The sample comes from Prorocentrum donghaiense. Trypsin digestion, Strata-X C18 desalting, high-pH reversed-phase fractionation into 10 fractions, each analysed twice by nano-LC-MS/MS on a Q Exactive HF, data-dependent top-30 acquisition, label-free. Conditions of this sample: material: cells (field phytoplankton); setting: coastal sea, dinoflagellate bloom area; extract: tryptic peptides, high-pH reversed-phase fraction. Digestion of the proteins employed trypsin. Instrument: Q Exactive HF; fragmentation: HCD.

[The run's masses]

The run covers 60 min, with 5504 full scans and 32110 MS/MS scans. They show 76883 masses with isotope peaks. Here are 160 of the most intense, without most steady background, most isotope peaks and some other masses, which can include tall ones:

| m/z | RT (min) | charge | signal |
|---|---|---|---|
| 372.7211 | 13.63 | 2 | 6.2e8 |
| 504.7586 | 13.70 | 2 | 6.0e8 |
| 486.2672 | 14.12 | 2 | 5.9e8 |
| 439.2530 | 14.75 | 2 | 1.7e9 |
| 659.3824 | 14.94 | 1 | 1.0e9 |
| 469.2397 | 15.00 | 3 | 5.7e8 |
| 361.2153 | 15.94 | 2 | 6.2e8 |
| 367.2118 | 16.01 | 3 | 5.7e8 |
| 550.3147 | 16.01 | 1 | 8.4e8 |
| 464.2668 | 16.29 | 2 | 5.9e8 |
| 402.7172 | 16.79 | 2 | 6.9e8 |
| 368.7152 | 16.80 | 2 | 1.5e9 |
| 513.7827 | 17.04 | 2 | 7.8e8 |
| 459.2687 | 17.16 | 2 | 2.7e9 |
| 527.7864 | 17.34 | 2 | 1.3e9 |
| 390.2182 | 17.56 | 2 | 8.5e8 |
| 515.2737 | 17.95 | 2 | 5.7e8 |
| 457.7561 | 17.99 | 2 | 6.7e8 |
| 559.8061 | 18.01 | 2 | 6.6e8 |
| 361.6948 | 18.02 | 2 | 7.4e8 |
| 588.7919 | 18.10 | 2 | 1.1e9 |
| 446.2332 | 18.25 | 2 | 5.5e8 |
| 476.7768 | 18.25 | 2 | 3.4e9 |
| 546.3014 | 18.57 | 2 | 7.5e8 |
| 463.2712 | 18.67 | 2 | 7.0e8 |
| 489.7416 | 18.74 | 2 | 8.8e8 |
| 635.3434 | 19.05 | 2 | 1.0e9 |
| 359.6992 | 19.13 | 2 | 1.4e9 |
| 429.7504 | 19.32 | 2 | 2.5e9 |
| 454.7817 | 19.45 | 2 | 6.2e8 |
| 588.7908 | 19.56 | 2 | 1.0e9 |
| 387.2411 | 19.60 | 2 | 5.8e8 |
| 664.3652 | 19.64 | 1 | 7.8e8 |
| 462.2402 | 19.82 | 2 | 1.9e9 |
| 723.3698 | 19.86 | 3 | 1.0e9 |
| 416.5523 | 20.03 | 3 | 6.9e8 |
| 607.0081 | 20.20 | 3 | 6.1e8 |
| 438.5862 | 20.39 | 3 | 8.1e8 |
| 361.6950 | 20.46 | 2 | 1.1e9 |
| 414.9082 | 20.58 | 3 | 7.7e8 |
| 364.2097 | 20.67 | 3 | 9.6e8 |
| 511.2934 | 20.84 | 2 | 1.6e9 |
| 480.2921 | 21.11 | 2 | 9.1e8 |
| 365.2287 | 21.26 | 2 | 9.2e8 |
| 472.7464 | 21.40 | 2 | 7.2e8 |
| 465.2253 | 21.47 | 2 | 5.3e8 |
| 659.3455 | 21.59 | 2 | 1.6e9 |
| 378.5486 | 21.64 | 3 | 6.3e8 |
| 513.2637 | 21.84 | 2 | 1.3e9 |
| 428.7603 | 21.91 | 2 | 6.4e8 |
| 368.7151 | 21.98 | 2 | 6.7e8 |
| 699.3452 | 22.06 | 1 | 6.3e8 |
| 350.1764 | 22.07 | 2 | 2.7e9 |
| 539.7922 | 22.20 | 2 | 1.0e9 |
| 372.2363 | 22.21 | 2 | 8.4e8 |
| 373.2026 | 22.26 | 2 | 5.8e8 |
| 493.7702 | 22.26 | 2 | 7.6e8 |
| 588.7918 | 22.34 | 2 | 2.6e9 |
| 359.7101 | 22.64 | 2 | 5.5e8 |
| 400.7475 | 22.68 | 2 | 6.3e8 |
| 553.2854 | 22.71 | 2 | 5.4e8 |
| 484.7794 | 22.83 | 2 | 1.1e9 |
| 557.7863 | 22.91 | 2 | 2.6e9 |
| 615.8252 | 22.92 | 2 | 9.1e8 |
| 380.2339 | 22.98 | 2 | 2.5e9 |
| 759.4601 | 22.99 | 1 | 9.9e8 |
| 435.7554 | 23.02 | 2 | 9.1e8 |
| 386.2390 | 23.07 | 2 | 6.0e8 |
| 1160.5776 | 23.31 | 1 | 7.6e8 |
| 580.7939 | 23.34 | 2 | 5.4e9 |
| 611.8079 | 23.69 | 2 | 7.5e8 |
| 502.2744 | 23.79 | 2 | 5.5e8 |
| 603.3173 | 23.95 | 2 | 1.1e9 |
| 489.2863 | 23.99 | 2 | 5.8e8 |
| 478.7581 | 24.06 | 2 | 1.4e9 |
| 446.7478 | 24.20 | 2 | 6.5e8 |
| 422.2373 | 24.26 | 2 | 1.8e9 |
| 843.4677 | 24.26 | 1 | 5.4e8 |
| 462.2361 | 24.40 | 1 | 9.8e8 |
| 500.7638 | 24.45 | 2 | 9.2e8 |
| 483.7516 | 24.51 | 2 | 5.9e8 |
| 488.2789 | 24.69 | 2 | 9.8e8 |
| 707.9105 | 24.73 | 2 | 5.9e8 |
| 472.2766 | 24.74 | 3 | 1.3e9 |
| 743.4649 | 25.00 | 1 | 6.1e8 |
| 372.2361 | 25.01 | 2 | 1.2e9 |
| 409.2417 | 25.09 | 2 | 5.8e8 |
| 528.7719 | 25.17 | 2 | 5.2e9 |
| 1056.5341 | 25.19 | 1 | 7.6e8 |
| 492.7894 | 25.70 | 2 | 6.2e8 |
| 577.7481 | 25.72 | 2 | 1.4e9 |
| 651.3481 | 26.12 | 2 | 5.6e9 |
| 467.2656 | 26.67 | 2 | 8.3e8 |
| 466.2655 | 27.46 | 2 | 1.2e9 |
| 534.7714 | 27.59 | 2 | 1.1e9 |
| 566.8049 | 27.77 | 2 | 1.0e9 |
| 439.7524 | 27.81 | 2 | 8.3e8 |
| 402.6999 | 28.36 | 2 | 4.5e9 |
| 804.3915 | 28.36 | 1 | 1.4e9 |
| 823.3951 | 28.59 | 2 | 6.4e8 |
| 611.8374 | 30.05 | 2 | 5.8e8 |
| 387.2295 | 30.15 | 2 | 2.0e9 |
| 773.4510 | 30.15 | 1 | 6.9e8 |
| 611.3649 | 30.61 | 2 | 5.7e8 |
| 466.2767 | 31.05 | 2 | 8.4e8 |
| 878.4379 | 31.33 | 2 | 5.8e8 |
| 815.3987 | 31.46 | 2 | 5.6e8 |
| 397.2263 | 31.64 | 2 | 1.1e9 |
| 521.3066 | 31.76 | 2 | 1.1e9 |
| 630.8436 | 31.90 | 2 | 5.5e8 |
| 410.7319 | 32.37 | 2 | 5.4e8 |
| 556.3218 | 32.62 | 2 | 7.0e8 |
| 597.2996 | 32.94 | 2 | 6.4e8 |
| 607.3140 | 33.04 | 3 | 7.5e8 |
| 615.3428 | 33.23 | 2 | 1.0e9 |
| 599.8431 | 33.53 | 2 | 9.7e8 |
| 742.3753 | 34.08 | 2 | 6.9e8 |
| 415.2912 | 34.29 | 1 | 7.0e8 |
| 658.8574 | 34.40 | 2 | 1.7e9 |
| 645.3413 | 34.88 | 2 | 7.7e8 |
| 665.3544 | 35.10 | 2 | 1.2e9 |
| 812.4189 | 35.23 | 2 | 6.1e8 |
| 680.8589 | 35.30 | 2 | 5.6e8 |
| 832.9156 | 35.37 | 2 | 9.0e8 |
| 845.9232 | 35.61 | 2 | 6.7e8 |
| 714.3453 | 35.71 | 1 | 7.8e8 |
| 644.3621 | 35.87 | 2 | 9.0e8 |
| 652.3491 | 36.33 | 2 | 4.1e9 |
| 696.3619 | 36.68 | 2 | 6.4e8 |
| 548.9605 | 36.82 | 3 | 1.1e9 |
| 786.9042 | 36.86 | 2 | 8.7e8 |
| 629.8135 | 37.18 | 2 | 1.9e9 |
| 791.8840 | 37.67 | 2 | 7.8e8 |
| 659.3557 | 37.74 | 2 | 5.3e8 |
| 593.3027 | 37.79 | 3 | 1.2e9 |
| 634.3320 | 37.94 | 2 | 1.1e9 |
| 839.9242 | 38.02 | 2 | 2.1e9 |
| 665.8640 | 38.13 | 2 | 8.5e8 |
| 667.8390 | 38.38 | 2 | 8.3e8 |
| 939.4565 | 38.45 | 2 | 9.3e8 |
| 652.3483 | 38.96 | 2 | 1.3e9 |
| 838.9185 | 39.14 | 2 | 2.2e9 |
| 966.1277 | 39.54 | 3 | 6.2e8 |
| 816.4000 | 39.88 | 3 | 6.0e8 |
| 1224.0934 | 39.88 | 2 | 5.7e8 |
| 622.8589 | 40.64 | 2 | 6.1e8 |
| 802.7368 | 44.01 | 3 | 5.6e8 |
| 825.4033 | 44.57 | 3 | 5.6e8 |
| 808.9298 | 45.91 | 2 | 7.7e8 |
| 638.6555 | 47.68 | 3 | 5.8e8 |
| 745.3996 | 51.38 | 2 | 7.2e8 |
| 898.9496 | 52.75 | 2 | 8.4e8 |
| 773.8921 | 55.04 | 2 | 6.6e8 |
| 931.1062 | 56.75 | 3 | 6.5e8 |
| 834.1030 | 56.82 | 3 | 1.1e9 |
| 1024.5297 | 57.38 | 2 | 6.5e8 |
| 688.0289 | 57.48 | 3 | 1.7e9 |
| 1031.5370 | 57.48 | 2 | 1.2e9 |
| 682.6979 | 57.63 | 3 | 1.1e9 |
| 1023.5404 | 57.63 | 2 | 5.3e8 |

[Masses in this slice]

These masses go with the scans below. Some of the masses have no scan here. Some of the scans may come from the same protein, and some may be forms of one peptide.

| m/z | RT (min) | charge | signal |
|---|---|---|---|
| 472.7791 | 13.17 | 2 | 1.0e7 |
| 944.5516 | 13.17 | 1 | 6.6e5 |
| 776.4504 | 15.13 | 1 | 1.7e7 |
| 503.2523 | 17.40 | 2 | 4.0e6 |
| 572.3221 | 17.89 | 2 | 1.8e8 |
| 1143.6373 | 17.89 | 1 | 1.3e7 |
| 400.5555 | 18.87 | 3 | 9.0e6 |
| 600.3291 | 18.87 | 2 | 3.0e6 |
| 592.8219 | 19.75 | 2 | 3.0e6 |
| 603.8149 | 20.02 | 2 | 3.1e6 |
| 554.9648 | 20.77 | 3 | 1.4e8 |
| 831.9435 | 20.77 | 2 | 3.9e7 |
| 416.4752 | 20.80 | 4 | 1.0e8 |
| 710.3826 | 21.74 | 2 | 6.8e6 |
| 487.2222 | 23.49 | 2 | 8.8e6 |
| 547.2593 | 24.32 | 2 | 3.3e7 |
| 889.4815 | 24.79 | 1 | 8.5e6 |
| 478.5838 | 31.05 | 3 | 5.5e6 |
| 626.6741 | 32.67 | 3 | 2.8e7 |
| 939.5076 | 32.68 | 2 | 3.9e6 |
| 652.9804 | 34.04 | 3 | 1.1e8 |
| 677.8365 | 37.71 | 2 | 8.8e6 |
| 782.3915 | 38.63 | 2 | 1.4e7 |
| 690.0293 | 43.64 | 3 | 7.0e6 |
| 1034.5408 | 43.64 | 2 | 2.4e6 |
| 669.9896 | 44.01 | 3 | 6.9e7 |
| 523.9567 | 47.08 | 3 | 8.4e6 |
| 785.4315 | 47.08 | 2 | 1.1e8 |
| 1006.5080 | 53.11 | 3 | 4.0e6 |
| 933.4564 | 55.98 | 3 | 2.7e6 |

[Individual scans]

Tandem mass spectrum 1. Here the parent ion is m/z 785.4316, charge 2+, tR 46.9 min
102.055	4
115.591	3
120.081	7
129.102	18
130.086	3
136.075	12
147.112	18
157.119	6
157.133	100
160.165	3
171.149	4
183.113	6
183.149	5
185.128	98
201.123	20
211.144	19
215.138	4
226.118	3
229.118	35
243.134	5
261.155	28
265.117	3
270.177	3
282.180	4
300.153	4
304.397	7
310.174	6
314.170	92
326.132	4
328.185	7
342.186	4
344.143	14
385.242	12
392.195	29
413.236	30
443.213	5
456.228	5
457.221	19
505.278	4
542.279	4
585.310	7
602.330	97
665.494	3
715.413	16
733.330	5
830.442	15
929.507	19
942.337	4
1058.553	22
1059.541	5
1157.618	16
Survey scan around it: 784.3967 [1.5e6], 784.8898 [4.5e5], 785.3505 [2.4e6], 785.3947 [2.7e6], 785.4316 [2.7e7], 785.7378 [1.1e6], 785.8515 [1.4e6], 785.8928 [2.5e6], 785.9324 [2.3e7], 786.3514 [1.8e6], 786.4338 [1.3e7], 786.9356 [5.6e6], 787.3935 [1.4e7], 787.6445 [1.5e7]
Matched peaks:
  147.112 y1
  261.155 y2
  392.195 y3
  505.278 y4
  602.330 y5
  715.413 y6
  830.442 y7
  929.507 y8
  1058.553 y9
  1157.618 y10
  185.128 b2
  314.170 b3
  413.236 b4
  129.102 y1-H2O
  130.086 y1-NH3
  585.310 y5-NH3
  157.133 a2
  385.242 a4
  183.149 internal IP-CO
  201.123 internal EV-CO
  211.144 internal IP
  215.138 internal IE-CO
  229.118 internal EV
  243.134 internal IE
  310.174 internal EVV-H2O
  326.132 internal EVD-H2O
  328.185 internal EVV
  344.143 internal EVD
  443.213 internal VEVD
  456.228 internal PIMN
  102.055 E immonium
Proposed peptide: AIEVVEVDIPIMNK 99%
Source protein: Thioredoxin domain-containing protein (PCOR1329_LOCUS66999, A0ABN9WG22, Prorocentrum cordatum)

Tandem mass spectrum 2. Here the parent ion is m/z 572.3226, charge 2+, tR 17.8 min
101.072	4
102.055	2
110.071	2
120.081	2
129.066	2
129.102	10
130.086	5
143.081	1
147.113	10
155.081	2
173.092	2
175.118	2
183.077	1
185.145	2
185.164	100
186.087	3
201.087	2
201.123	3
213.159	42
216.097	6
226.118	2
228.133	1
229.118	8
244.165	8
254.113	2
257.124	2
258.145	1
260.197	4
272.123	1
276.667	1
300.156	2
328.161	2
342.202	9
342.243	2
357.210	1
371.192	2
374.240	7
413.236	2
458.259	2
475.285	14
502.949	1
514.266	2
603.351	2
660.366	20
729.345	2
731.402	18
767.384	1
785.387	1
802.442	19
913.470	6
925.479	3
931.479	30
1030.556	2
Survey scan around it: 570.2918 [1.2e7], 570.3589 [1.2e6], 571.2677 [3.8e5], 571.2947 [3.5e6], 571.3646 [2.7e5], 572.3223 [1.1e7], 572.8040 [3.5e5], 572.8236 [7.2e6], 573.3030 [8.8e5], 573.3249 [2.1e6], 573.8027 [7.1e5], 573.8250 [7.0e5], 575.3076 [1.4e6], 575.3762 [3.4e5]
Matched peaks:
  147.113 y1
  260.197 y2
  374.240 y3
  475.285 y4
  603.351 y5
  660.366 y6
  731.402 y7
  802.442 y8
  931.479 y9
  1030.556 y10
  213.159 b2
  342.202 b3
  413.236 b4
  129.102 y1-H2O
  130.086 y1-NH3
  357.210 y3-NH3
  458.259 y4-NH3
  913.470 y9-H2O
  185.164 a2
  129.066 internal AG
  143.081 internal AA
  173.092 internal EA-CO
  183.077 internal EA-H2O
  186.087 internal GQ
  201.087 internal EA
  201.123 internal VE-CO
  216.097 internal TN
  228.133 internal NL
  229.118 internal VE
  254.113 internal EAA-H2O
  257.124 internal AGQ
  272.123 internal EAA
  300.156 internal VEA
  328.161 internal AAGQ
  371.192 internal VEAA
  101.072 Q immonium
  102.055 E immonium
Proposed peptide: IVEAAGQTNLK 99%
Source protein: Aldehyde dehydrogenase domain-containing protein (PCOR1329_LOCUS37085, A0ABN9TA59, Prorocentrum cordatum)

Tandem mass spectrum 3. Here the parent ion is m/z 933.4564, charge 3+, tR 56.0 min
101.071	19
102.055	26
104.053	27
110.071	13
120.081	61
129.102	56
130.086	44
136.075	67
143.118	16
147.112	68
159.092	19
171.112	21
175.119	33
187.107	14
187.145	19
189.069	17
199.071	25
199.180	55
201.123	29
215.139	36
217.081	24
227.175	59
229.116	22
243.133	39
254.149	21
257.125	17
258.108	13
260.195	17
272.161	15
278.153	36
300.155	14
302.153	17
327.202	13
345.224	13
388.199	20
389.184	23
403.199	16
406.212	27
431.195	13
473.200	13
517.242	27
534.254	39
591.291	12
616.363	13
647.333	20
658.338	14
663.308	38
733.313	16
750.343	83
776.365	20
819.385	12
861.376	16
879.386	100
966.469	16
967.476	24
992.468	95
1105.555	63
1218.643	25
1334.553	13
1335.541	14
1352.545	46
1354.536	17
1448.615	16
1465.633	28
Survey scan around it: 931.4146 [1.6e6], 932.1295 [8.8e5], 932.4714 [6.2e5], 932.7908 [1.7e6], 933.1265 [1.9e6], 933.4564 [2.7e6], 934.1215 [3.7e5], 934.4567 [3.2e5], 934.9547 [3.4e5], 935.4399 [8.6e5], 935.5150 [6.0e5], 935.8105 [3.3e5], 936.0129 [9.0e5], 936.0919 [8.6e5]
Matched peaks:
  147.112 y1
  278.153 y2
  406.212 y3
  663.308 y5
  750.343 y6
  879.386 y7
  992.468 y8
  1105.555 y9
  1218.643 y10
  215.139 b2
  272.161 b3
  403.199 b4
  776.365 b7
  1352.545 b12
  1465.633 b13
  129.102 y1-H2O
  130.086 y1-NH3
  388.199 y3-H2O
  389.184 y3-NH3
  517.242 y4-NH3
  733.313 y6-NH3
  861.376 y7-H2O
  431.195 y7-H2O 2+
  254.149 b3-H2O
  1334.553 b12-H2O
  1448.615 b13-NH3
  187.145 a2
  189.069 internal GM
  199.071 internal SE-H2O
  199.180 internal LL-CO
  217.081 internal SE
  227.175 internal LL
  243.133 internal LE
  257.125 internal QQ
  258.108 internal EQ
  473.200 internal SEQQ
  101.071 Q immonium
  102.055 E immonium
  104.053 M immonium
Proposed peptide: ITGMMLEMDNSELLILLESEQQMK as its M+2 isotope 99%
Source protein: Polyadenylate-binding protein (PCOR1329_LOCUS56754, A0ABN9VCB6, Prorocentrum cordatum)

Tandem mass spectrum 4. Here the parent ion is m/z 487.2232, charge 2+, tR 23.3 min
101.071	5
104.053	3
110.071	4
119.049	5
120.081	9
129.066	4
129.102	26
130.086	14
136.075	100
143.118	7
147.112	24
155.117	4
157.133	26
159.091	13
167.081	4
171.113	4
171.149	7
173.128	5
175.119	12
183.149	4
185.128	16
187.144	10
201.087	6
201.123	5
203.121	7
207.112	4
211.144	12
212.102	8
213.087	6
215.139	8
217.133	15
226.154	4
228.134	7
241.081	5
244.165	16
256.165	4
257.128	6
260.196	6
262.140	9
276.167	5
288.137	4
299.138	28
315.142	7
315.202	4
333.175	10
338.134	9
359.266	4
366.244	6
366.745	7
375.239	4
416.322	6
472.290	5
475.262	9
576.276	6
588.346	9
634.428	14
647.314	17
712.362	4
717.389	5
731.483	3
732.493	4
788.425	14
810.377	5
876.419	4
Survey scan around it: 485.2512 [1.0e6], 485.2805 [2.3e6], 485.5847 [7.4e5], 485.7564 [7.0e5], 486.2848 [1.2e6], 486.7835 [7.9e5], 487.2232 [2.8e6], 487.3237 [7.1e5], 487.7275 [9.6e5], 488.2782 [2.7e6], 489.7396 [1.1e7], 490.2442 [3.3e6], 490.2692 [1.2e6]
Matched peaks:
  147.112 y1
  262.140 y2
  333.175 y3
  576.276 y5
  647.314 y6
  810.377 y7
  129.102 y1-H2O
  130.086 y1-NH3
  299.138 a2
  315.142 internal AGW
  136.075 Y immonium
  159.091 W immonium
Proposed peptide: YYAGWADK 95%
Source protein: Aldehyde dehydrogenase domain-containing protein (PCOR1329_LOCUS37085, A0ABN9TA59, Prorocentrum cordatum)

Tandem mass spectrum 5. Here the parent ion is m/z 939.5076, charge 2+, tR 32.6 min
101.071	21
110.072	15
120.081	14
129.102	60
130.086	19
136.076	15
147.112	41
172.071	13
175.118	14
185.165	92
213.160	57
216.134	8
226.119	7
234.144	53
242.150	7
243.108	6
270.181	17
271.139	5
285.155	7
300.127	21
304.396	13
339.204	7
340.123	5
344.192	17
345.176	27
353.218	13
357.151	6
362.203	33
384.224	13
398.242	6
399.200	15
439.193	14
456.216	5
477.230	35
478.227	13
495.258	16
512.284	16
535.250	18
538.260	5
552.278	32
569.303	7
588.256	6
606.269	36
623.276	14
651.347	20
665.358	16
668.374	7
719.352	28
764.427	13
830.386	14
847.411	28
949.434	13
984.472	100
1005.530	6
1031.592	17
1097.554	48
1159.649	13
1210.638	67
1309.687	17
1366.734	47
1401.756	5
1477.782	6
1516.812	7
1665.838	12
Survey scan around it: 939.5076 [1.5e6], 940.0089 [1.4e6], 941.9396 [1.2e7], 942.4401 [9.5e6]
Matched peaks:
  147.112 y1
  234.144 y2
  362.203 y3
  477.230 y4
  606.269 y5
  719.352 y6
  847.411 y7
  984.472 y8
  1097.554 y9
  1210.638 y10
  1309.687 y11
  1366.734 y12
  1665.838 y15
  213.160 b2
  270.181 b3
  384.224 b4
  512.284 b5
  569.303 b6
  668.374 b7
  1031.592 b10
  1159.649 b11
  1516.812 b14
  129.102 y1-H2O
  130.086 y1-NH3
  216.134 y2-H2O
  344.192 y3-H2O
  345.176 y3-NH3
  588.256 y5-H2O
  830.386 y7-NH3
  1477.782 y13-NH3
  495.258 b5-NH3
  552.278 b6-NH3
  651.347 b7-NH3
  764.427 b8-NH3
  185.165 a2
  172.071 internal GN
  242.150 internal QI
  243.108 internal NQ
  271.139 internal VGN
  285.155 internal QGV
  300.127 internal GNQ
  357.151 internal GNQG
  398.242 internal QGVL
  399.200 internal VGNQ
  101.071 Q immonium
  110.072 H immonium
Proposed peptide: LVGNQGVLIHQIEDQSK 99%
Source protein: K Homology domain-containing protein (PCOR1329_LOCUS13459, A0ABN9QU85, Prorocentrum cordatum)

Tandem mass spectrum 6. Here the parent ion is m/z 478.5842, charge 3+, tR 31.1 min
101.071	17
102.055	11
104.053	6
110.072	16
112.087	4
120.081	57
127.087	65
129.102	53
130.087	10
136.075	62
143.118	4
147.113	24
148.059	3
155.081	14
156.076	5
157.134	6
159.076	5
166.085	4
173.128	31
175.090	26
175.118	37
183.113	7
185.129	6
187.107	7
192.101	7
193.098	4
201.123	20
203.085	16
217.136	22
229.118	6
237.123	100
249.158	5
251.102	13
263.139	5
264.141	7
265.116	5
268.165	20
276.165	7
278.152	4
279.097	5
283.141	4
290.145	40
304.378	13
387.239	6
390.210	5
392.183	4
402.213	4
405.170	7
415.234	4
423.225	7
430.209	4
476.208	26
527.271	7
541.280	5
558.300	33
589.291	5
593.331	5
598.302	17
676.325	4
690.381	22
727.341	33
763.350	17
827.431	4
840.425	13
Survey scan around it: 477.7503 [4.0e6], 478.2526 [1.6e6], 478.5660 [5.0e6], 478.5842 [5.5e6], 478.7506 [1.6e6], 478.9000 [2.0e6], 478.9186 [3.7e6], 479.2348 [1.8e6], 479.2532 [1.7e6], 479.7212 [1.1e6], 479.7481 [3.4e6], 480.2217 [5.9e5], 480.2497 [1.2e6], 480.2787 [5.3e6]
Matched peaks:
  175.118 y1
  290.145 y2
  405.170 y3
  476.208 y4
  589.291 y5
  676.325 y6
  763.350 y7
  558.300 b5
  423.225 b8 2+
  430.209 y8-NH3 2+
  541.280 b5-NH3
  827.431 b8-H2O
  283.141 internal PAN
  112.087 R-NH3 immonium
  120.081 F immonium
Proposed peptide: KPANFISSIADDR 99%
Source protein: ATP-citrate synthase (PCOR1329_LOCUS11703, A0ABN9QJ18, Prorocentrum cordatum)

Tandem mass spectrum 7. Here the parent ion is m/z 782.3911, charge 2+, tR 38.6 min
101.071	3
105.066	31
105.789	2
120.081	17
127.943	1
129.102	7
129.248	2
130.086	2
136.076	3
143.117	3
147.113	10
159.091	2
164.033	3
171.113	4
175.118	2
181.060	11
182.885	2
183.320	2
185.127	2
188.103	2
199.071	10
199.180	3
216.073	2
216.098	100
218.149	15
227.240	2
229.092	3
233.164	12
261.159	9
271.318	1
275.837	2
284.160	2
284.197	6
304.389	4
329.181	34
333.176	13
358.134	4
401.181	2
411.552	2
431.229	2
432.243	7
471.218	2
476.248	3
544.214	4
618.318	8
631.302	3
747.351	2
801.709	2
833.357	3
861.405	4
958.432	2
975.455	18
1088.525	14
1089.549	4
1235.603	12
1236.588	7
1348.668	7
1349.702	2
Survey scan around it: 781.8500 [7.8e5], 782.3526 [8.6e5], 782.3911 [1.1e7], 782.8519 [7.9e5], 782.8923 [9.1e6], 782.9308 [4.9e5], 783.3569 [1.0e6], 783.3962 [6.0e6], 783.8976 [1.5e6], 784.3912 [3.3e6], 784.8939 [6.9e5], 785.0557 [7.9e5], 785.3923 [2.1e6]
Matched peaks:
  147.113 y1
  218.149 y2
  333.176 y3
  432.243 y4
  618.318 y5
  861.405 y7
  975.455 y8
  1088.525 y9
  1235.603 y10
  1348.668 y11
  216.098 b2
  329.181 b3
  476.248 b4
  129.102 y1-H2O
  130.086 y1-NH3
  958.432 y8-NH3
  199.071 b2-NH3
  188.103 a2
  229.092 internal NN
  233.164 internal LF-CO
  261.159 internal LF
  358.134 internal NNE
  401.181 internal WVD
  471.218 internal INNE
  544.214 internal NNEW
  101.071 Q immonium
  120.081 F immonium
  159.091 W immonium
Proposed peptide: SQLFINNEWVDAK 99%
Source protein: Aldehyde dehydrogenase domain-containing protein (PCOR1329_LOCUS37085, A0ABN9TA59, Prorocentrum cordatum)

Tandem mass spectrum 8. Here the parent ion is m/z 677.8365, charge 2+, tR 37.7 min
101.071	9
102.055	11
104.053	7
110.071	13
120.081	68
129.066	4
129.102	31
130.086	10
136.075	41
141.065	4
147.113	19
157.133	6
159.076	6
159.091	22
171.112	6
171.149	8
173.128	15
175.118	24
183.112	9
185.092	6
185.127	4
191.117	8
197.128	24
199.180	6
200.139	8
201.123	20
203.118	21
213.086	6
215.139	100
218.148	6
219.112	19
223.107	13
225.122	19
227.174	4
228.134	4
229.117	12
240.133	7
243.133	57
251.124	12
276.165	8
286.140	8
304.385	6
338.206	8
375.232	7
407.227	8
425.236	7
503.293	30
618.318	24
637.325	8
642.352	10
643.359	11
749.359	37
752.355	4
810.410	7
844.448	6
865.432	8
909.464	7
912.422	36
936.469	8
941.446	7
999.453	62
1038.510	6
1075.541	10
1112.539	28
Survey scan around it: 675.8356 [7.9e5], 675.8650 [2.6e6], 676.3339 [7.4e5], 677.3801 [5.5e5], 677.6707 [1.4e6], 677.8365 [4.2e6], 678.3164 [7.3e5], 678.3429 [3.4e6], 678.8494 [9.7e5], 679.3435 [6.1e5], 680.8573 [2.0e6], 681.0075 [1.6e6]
Matched peaks:
  175.118 y1
  276.165 y2
  375.232 y3
  503.293 y4
  618.318 y5
  749.359 y6
  912.422 y7
  999.453 y8
  1112.539 y9
  243.133 b2
  225.122 b2-H2O
  338.206 b3-H2O
  425.236 b4-H2O
  102.055 a1
  215.139 a2
  173.128 internal LS-CO
  183.112 internal LS-H2O
  199.180 internal LL-CO
  200.139 internal QV-CO
  201.123 internal LS
  227.174 internal LL
  228.134 internal QV
  101.071 Q immonium
  104.053 M immonium
  136.075 Y immonium
Proposed peptide: ELLSYMDQVTR 99%
Source protein: COP9 signalosome complex subunit 2 (PCOR1329_LOCUS44665, A0ABN9U616, Prorocentrum cordatum)

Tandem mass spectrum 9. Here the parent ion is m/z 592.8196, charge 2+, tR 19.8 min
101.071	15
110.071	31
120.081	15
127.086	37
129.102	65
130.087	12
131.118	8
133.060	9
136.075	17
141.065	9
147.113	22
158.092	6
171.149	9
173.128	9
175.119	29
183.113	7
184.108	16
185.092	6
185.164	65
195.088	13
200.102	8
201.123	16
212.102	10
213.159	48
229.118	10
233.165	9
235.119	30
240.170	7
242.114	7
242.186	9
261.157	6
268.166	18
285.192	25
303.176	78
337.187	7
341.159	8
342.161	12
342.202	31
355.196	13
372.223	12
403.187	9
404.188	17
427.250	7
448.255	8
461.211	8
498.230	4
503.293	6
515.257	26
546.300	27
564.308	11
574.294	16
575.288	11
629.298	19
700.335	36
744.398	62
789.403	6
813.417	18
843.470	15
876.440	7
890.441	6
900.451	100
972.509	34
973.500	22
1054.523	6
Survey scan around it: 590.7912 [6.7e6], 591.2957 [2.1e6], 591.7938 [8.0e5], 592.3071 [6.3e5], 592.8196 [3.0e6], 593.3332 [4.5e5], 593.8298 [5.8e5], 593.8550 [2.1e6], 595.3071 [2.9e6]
Matched peaks:
  175.119 y1
  303.176 y2
  515.257 y4
  629.298 y5
  700.335 y6
  813.417 y7
  900.451 y8
  285.192 b2
  372.223 b3
  158.092 y1-NH3
  498.230 y4-NH3
  342.161 y6-NH3 2+
  1054.523 y9-NH3
  268.166 b2-NH3
  355.196 b3-NH3
  101.071 Q immonium
Proposed peptide: IK(carb)SLANPDQR 85% or (carb)-IKSLANPDQR 5%
The peaks do not settle the modification site.
Source protein: ATP-citrate synthase (PCOR1329_LOCUS11703, A0ABN9QJ18, Prorocentrum cordatum)

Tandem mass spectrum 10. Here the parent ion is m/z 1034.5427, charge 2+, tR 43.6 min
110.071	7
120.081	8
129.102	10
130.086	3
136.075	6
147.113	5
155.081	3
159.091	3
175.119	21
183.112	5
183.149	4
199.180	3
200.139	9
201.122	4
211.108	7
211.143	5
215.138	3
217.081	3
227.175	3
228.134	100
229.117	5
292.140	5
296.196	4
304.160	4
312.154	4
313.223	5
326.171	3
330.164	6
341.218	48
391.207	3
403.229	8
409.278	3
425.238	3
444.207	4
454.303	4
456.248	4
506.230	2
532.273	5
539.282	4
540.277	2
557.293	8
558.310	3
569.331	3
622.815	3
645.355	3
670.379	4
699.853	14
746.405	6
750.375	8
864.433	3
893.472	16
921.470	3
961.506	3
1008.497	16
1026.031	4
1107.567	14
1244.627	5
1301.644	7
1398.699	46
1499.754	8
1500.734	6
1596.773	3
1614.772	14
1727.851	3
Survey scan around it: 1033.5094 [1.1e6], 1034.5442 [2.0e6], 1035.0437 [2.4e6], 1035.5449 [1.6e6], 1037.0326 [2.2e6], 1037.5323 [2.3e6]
Matched peaks:
  175.119 y1
  304.160 y2
  403.229 y3
  532.273 y4
  645.355 y5
  746.405 y6
  893.472 y7
  1008.497 y8
  1107.567 y9
  1244.627 y10
  622.815 y10 2+
  1301.644 y11
  1398.699 y12
  699.853 y12 2+
  1499.754 y13
  750.375 y13 2+
  1614.772 y14
  1727.851 y15
  864.433 y15 2+
  228.134 b2
  341.218 b3
  454.303 b4
  569.331 b5
  670.379 b6
  961.506 b9
  1596.773 y14-H2O
  211.108 b2-NH3
  200.139 a2
  313.223 a3
  1026.031 p-NH3 2+
  155.081 internal PG
  199.180 internal LI-CO
  201.122 internal ID-CO
  215.138 internal TI
  217.081 internal DT
  227.175 internal LI
  229.117 internal ID
  292.140 internal PGH
  312.154 internal IDT-H2O
  330.164 internal IDT
  391.207 internal PGHV
  456.248 internal NLID
  110.071 H immonium
  120.081 F immonium
Proposed peptide: LNLIDTPGHVDFTIEVER 99%
Source protein: Elongation factor G, mitochondrial (PCOR1329_LOCUS65505, A0ABN9WAH8, Prorocentrum cordatum)

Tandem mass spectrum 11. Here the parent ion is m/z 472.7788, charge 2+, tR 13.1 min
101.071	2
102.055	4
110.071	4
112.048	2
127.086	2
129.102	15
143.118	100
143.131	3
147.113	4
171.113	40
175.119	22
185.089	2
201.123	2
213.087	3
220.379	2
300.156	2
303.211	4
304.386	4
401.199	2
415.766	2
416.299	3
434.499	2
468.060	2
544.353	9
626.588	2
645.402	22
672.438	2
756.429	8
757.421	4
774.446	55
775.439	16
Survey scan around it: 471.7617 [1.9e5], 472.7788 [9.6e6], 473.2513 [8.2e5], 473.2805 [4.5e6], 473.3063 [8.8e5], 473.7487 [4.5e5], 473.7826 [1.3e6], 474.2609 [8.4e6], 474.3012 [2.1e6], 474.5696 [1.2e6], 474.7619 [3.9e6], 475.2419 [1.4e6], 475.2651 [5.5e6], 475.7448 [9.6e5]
Matched peaks:
  175.119 y1
  303.211 y2
  416.299 y3
  544.353 y4
  645.402 y5
  774.446 y6
  171.113 b2
  300.156 b3
  401.199 b4
  756.429 y6-H2O
  757.421 y6-NH3
  143.118 a2
  101.071 Q immonium
  102.055 E immonium
Proposed peptide: AVETQLKR 95%
Source protein: J domain-containing protein (PCOR1329_LOCUS24610, A0ABN9RZN1, Prorocentrum cordatum)

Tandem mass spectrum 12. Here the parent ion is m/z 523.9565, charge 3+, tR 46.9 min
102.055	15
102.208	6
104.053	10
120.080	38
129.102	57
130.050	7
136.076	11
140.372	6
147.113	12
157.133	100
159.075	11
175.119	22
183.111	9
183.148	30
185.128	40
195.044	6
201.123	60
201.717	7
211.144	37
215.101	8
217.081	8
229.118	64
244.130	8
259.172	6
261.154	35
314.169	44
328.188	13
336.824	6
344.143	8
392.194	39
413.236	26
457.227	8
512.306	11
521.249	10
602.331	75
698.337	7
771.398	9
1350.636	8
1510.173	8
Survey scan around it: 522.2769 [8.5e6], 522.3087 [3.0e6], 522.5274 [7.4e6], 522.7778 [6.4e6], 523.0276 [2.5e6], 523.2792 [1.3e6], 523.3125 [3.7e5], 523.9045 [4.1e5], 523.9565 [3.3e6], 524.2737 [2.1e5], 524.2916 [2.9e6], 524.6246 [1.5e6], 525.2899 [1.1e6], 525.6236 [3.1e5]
The same neutral mass as scan 1, in a different charge state and at about the same time. Recurring here: that scan's b2, b3, b4, y1, y2, y3 and y5.
Matched peaks:
  147.113 y1
  261.154 y2
  392.194 y3
  602.331 y5
  185.128 b2
  314.169 b3
  413.236 b4
  512.306 b5
  129.102 y1-H2O
  244.130 y2-NH3
  157.133 a2
  183.148 internal IP-CO
  201.123 internal EV-CO
  211.144 internal IP
  215.101 internal VD
  229.118 internal EV
  328.188 internal EVV
  344.143 internal EVD
  457.227 internal EVVE
  102.055 E immonium
  104.053 M immonium
Proposed peptide: AIEVVEVDIPIMNK 99%
Source protein: Thioredoxin domain-containing protein (PCOR1329_LOCUS66999, A0ABN9WG22, Prorocentrum cordatum)

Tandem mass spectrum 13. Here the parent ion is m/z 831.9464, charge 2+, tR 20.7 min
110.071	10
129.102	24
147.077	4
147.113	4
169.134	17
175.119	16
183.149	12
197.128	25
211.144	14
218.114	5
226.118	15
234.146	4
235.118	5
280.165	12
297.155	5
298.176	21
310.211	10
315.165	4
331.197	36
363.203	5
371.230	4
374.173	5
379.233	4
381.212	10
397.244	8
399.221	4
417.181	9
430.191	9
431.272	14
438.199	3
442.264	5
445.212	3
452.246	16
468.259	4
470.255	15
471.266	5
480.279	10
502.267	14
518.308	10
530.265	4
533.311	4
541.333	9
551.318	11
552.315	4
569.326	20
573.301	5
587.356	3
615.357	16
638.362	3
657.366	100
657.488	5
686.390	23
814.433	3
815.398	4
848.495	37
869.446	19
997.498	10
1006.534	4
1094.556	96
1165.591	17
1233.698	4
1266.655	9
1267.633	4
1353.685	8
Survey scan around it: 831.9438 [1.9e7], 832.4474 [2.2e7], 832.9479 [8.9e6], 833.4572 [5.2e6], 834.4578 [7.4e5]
Matched peaks:
  147.113 y1
  234.146 y2
  331.197 y3
  468.259 y4
  638.362 y6
  848.495 y8
  1233.698 y12
  315.165 b3
  430.191 b4
  815.398 b8
  129.102 y1-H2O
  226.118 b2-H2O
  297.155 b3-H2O
  110.071 H immonium
Proposed peptide: DKAN(deam)GQTVPIGIHPSK 99%
Source protein: KOW domain-containing protein (PCOR1329_LOCUS73582, A0ABN9X8L5, Prorocentrum cordatum)

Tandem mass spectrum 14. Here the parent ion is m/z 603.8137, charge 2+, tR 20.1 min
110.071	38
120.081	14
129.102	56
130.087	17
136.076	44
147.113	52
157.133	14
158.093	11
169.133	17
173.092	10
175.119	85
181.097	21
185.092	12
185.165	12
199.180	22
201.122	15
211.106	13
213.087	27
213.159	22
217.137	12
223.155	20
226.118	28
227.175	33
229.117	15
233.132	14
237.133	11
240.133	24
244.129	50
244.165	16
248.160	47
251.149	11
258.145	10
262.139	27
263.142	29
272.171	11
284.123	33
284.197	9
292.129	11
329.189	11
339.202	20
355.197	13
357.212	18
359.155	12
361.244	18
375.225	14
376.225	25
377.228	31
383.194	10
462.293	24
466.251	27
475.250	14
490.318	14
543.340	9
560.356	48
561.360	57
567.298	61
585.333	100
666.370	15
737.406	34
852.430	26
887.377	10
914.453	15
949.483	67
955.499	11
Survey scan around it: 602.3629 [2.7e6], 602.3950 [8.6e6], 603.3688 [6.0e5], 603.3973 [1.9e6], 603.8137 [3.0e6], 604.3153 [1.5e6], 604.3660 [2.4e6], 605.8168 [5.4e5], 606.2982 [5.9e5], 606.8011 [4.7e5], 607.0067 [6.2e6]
Matched peaks:
  175.119 y1
  466.251 y4
  567.298 y5
  666.370 y6
  737.406 y7
  852.430 y8
  949.483 y9
  475.250 y9 2+
  258.145 b3
  355.197 b4
  158.093 y1-NH3
  240.133 b3-H2O
  284.123 internal PDA
  383.194 internal PDAV
  110.071 H immonium
Proposed peptide: GSLPDAVTGPHR 99%
Source protein: Anaphase-promoting complex subunit 1 (PCOR1329_LOCUS48805, A0ABN9UK61, Prorocentrum cordatum)

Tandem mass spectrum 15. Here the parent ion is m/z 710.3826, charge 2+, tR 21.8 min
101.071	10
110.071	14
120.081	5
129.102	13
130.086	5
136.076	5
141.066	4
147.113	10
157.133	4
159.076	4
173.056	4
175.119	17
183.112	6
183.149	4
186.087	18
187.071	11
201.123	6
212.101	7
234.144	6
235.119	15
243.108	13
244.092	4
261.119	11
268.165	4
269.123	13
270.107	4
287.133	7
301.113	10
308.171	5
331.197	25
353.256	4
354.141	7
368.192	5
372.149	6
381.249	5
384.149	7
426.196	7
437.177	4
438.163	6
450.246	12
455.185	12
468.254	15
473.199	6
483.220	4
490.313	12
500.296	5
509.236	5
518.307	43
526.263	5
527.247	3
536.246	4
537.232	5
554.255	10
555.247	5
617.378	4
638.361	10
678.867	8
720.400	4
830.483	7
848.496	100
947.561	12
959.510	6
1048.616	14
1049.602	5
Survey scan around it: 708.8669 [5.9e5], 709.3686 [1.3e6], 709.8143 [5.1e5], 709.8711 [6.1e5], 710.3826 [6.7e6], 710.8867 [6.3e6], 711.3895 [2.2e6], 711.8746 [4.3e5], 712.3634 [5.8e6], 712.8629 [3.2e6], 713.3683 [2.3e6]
Relative to scan 13, the neutral mass is about 243.13 Da lighter. Shared peaks include that scan's y1, y2, y3, y4, y6 and y8.
Matched peaks:
  147.113 y1
  234.144 y2
  331.197 y3
  468.254 y4
  638.361 y6
  848.496 y8
  947.561 y9
  1048.616 y10
  187.071 b2
  244.092 b3
  372.149 b4
  473.199 b5
  129.102 y1-H2O
  130.086 y1-NH3
  450.246 y4-H2O
  830.483 y8-H2O
  354.141 b4-H2O
  455.185 b5-H2O
  554.255 b6-H2O
  159.076 a2
  173.056 internal N(deam)G
  183.112 internal TV-H2O
  186.087 internal GQ
  201.123 internal TV
  235.119 internal HP
  268.165 internal PIG
  269.123 internal GQT-H2O
  287.133 internal GQT
  301.113 internal N(deam)GQ
  308.171 internal GIH
  381.249 internal PIGI
  518.307 internal PIGIH
  101.071 Q immonium
  110.071 H immonium
Proposed peptide: AN(deam)GQTVPIGIHPSK 75% or ANGQ(deam)TVPIGIHPSK 20%
The peaks do not settle the modification site.
Source protein: KOW domain-containing protein (PCOR1329_LOCUS73582, A0ABN9X8L5, Prorocentrum cordatum)

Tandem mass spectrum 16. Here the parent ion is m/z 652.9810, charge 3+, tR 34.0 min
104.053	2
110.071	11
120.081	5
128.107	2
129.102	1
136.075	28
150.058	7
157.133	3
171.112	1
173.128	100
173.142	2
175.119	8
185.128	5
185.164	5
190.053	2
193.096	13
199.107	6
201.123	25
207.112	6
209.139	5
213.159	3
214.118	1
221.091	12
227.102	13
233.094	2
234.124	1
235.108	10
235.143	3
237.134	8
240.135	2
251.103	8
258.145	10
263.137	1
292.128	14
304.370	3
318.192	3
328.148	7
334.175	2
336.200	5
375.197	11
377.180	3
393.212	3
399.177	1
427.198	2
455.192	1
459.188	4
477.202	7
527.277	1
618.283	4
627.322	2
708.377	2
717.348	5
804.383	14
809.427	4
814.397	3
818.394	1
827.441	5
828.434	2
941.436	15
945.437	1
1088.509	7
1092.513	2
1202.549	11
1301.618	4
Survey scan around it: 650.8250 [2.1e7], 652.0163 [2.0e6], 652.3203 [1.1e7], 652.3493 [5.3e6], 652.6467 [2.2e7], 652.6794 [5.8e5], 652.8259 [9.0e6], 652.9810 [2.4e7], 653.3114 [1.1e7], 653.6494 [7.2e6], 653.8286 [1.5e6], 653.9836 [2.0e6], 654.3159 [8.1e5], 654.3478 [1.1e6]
Matched peaks:
  175.119 y1
  375.197 y3
  618.283 y5
  717.348 y6
  804.383 y7
  941.436 y8
  1088.509 y9
  1202.549 y10
  1301.618 y11
  201.123 b2
  258.145 b3
  240.135 b3-H2O
  173.128 a2
  171.112 internal LG
  193.096 internal GY-CO
  207.112 internal YA-CO
  214.118 internal VN
  221.091 internal GY
  235.108 internal YA
  235.143 internal YV-CO
  263.137 internal YV
  292.128 internal GYA
  334.175 internal LGY
  377.180 internal YVN
  399.177 internal NFH
  455.192 internal GYAY
  110.071 H immonium
  120.081 F immonium
  136.075 Y immonium
Proposed peptide: SLGYAYVNFHSVQDAER as its M+1 isotope 99%
Source protein: a variant or close relative of Polyadenylate-binding protein (PCOR1329_LOCUS56754, A0ABN9VCB6, Prorocentrum cordatum)

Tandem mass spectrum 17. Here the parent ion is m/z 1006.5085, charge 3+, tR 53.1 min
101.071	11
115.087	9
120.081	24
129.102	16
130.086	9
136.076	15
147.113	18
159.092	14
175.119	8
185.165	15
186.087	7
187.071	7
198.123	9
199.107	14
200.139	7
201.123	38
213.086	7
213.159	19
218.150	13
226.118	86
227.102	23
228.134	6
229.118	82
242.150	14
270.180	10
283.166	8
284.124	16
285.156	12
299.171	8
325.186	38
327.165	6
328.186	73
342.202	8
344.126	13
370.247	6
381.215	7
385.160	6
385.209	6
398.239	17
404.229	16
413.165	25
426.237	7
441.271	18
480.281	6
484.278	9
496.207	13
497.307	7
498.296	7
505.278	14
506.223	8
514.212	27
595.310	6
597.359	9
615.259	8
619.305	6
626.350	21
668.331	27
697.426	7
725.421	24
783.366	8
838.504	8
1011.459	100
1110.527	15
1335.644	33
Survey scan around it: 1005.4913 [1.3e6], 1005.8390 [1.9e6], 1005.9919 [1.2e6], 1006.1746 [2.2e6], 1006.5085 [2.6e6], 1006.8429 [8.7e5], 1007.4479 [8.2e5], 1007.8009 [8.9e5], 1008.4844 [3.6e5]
Matched peaks:
  147.113 y1
  218.150 y2
  404.229 y3
  505.278 y4
  783.366 y6
  1011.459 y8
  1110.527 y9
  1335.644 y11
  229.118 b2
  328.186 b3
  441.271 b4
  626.350 b6
  725.421 b7
  838.504 b8
  129.102 y1-H2O
  130.086 y1-NH3
  200.139 y2-H2O
  201.123 a2
  697.426 a7
  185.165 internal LV-CO
  186.087 internal QG
  187.071 internal EG
  198.123 internal PQ-CO
  199.107 internal TP
  213.159 internal LV
  226.118 internal PQ
  227.102 internal PE
  228.134 internal QV
  242.150 internal LQ
  270.180 internal GVI
  284.124 internal PEG
  285.156 internal QGV
  299.171 internal LQG
  325.186 internal PQV
  327.165 internal TPQ
  342.202 internal IVE
  344.126 internal PMD
  398.239 internal VLQG
  413.165 internal PEGE
  426.237 internal TPQV
  514.212 internal PEGET
  101.071 Q immonium
  136.076 Y immonium
  159.092 W immonium
Proposed peptide: DLVLQGVIVETPEGETPQVPMDYTWAK as its M+2 isotope 98%
Source protein: ATP-citrate synthase (PCOR1329_LOCUS11703, A0ABN9QJ18, Prorocentrum cordatum)

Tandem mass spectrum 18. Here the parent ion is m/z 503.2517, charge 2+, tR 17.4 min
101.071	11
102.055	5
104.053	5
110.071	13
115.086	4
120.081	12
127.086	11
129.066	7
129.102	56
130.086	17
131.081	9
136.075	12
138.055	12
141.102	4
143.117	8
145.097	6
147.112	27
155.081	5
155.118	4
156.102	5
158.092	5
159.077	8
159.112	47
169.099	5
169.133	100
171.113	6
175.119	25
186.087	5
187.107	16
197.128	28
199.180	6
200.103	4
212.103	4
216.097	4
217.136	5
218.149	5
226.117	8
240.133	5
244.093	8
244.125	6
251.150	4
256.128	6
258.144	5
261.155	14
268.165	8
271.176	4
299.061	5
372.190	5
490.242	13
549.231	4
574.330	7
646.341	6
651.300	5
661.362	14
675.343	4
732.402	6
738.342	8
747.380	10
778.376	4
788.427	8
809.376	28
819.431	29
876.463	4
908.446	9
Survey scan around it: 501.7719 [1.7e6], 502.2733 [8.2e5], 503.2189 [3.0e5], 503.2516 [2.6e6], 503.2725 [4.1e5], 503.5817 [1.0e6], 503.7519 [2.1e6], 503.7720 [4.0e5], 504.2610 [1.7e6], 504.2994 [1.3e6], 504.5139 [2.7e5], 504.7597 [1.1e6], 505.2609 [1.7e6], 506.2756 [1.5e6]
Matched peaks:
  147.112 y1
  261.155 y2
  738.342 y6
  809.376 y7
  908.446 y8
  197.128 b2
  268.165 b3
  129.102 y1-H2O
  130.086 y1-NH3
  372.190 y3-H2O
  169.133 a2
  240.133 internal VAS-H2O
  258.144 internal VAS
  102.055 E immonium
  120.081 F immonium
Proposed peptide: PVASFNENK 99%
Source protein: J domain-containing protein (PCOR1329_LOCUS24610, A0ABN9RZN1, Prorocentrum cordatum)

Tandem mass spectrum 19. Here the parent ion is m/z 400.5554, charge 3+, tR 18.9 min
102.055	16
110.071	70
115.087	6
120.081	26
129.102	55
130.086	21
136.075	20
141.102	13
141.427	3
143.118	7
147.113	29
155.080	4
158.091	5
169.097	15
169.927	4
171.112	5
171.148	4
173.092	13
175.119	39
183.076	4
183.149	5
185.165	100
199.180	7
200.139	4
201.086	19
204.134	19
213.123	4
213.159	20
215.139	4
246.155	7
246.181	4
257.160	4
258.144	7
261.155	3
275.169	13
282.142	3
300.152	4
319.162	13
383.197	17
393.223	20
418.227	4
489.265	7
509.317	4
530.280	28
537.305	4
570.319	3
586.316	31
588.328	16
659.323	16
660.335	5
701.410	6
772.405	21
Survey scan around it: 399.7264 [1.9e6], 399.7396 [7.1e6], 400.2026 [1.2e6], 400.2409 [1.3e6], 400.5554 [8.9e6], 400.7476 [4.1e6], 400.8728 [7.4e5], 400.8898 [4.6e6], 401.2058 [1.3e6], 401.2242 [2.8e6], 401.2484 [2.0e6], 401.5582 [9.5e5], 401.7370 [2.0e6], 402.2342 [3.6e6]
Matched peaks:
  175.119 y1
  246.155 y2
  393.223 y3
  530.280 y4
  659.323 y5
  772.405 y6
  258.144 b2
  158.091 y1-NH3
  282.142 internal EAV-H2O
  300.152 internal EAV
  102.055 E immonium
  110.071 H immonium
  120.081 F immonium
Proposed peptide: KEAVIEHFAR 99%
Source protein: Phosphonoacetaldehyde hydrolase (PCOR1329_LOCUS9757, A0ABN9Q8K8, Prorocentrum cordatum)

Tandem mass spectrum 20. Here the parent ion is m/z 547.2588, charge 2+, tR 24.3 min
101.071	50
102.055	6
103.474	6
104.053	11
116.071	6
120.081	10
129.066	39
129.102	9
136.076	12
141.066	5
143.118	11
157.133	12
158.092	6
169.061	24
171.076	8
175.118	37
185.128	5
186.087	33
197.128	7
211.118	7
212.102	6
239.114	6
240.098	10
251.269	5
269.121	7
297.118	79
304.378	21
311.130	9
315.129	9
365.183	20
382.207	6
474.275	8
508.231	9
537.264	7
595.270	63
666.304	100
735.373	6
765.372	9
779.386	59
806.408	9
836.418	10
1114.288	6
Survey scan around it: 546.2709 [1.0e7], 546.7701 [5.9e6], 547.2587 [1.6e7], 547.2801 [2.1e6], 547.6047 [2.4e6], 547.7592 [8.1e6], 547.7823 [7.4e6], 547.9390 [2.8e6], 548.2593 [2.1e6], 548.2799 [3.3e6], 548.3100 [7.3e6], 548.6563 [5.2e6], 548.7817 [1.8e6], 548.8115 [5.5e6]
Matched peaks: none made
Proposed peptide: unidentified

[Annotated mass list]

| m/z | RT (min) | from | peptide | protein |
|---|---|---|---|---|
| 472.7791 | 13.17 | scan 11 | AVETQLKR | J domain-containing protein (A0ABN9RZN1) |
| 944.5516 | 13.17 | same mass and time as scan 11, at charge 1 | AVETQLKR | J domain-containing protein (A0ABN9RZN1) |
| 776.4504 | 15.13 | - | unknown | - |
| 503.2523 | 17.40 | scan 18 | PVASFNENK | J domain-containing protein (A0ABN9RZN1) |
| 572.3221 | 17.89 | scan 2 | IVEAAGQTNLK | Aldehyde dehydrogenase domain-containing protein (A0ABN9TA59) |
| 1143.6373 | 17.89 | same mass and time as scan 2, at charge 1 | IVEAAGQTNLK | Aldehyde dehydrogenase domain-containing protein (A0ABN9TA59) |
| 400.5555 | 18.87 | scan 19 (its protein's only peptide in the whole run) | KEAVIEHFAR | Phosphonoacetaldehyde hydrolase (A0ABN9Q8K8) (rests on one peptide) |
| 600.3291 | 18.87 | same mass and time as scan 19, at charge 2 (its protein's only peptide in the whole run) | KEAVIEHFAR | Phosphonoacetaldehyde hydrolase (A0ABN9Q8K8) (rests on one peptide) |
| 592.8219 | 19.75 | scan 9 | IK(carb)SLANPDQR (site uncertain) | ATP-citrate synthase (A0ABN9QJ18) |
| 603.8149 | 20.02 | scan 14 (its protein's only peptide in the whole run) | GSLPDAVTGPHR | Anaphase-promoting complex subunit 1 (A0ABN9UK61) (rests on one peptide) |
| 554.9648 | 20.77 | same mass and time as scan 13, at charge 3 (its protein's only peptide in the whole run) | DKAN(deam)GQTVPIGIHPSK | KOW domain-containing protein (A0ABN9X8L5) (rests on one peptide) |
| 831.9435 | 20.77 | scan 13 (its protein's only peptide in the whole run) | DKAN(deam)GQTVPIGIHPSK | KOW domain-containing protein (A0ABN9X8L5) (rests on one peptide) |
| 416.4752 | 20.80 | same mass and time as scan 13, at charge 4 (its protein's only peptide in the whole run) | DKAN(deam)GQTVPIGIHPSK | KOW domain-containing protein (A0ABN9X8L5) (rests on one peptide) |
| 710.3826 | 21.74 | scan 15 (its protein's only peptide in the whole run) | AN(deam)GQTVPIGIHPSK (site uncertain) | KOW domain-containing protein (A0ABN9X8L5) (rests on one peptide) |
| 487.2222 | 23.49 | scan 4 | YYAGWADK | Aldehyde dehydrogenase domain-containing protein (A0ABN9TA59) |
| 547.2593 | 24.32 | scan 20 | unknown | - |
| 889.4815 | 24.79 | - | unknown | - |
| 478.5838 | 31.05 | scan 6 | KPANFISSIADDR | ATP-citrate synthase (A0ABN9QJ18) |
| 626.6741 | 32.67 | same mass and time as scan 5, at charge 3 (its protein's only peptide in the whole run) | LVGNQGVLIHQIEDQSK | K Homology domain-containing protein (A0ABN9QU85) (rests on one peptide) |
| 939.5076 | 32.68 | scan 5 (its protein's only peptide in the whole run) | LVGNQGVLIHQIEDQSK | K Homology domain-containing protein (A0ABN9QU85) (rests on one peptide) |
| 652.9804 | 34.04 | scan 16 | SLGYAYVNFHSVQDAER as its M+1 isotope | a variant or close relative of Polyadenylate-binding protein (A0ABN9VCB6) |
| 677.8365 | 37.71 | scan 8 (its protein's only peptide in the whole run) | ELLSYMDQVTR | COP9 signalosome complex subunit 2 (A0ABN9U616) (rests on one peptide) |
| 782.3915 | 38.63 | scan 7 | SQLFINNEWVDAK | Aldehyde dehydrogenase domain-containing protein (A0ABN9TA59) |
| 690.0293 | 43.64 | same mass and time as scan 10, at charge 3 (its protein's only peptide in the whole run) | LNLIDTPGHVDFTIEVER | Elongation factor G, mitochondrial (A0ABN9WAH8) (rests on one peptide) |
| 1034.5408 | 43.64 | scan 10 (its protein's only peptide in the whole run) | LNLIDTPGHVDFTIEVER | Elongation factor G, mitochondrial (A0ABN9WAH8) (rests on one peptide) |
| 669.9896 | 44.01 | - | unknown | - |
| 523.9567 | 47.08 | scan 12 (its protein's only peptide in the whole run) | AIEVVEVDIPIMNK | Thioredoxin domain-containing protein (A0ABN9WG22) (rests on one peptide) |
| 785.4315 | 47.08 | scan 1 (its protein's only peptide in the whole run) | AIEVVEVDIPIMNK | Thioredoxin domain-containing protein (A0ABN9WG22) (rests on one peptide) |
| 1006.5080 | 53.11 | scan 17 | DLVLQGVIVETPEGETPQVPMDYTWAK as its M+2 isotope | ATP-citrate synthase (A0ABN9QJ18) |
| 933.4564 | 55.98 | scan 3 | ITGMMLEMDNSELLILLESEQQMK as its M+2 isotope | Polyadenylate-binding protein (A0ABN9VCB6) |

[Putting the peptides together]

- Scans 2, 4 and 7: 3 peptides of Aldehyde dehydrogenase domain-containing protein (PCOR1329_LOCUS37085, A0ABN9TA59, Prorocentrum cordatum). These scans cover residues 42-54, 150-157 and 275-285 of its 526 residues.
- Scans 3 and 16: 2 peptides of Polyadenylate-binding protein (PCOR1329_LOCUS56754, A0ABN9VCB6, Prorocentrum cordatum) or of its close relatives.
- Scans 6, 9 and 17: 3 peptides of ATP-citrate synthase (PCOR1329_LOCUS11703, A0ABN9QJ18, Prorocentrum cordatum). These scans cover residues 786-812, 819-831 and 960-969 of its 1084 residues.
- Scans 11 and 18: 2 peptides of J domain-containing protein (PCOR1329_LOCUS24610, A0ABN9RZN1, Prorocentrum cordatum). These scans cover residues 345-352 and 474-482 of its 516 residues.
- Scans 13 and 15: 2 peptides of KOW domain-containing protein (PCOR1329_LOCUS73582, A0ABN9X8L5, Prorocentrum cordatum). These scans cover residues 226-241 of its 277 residues.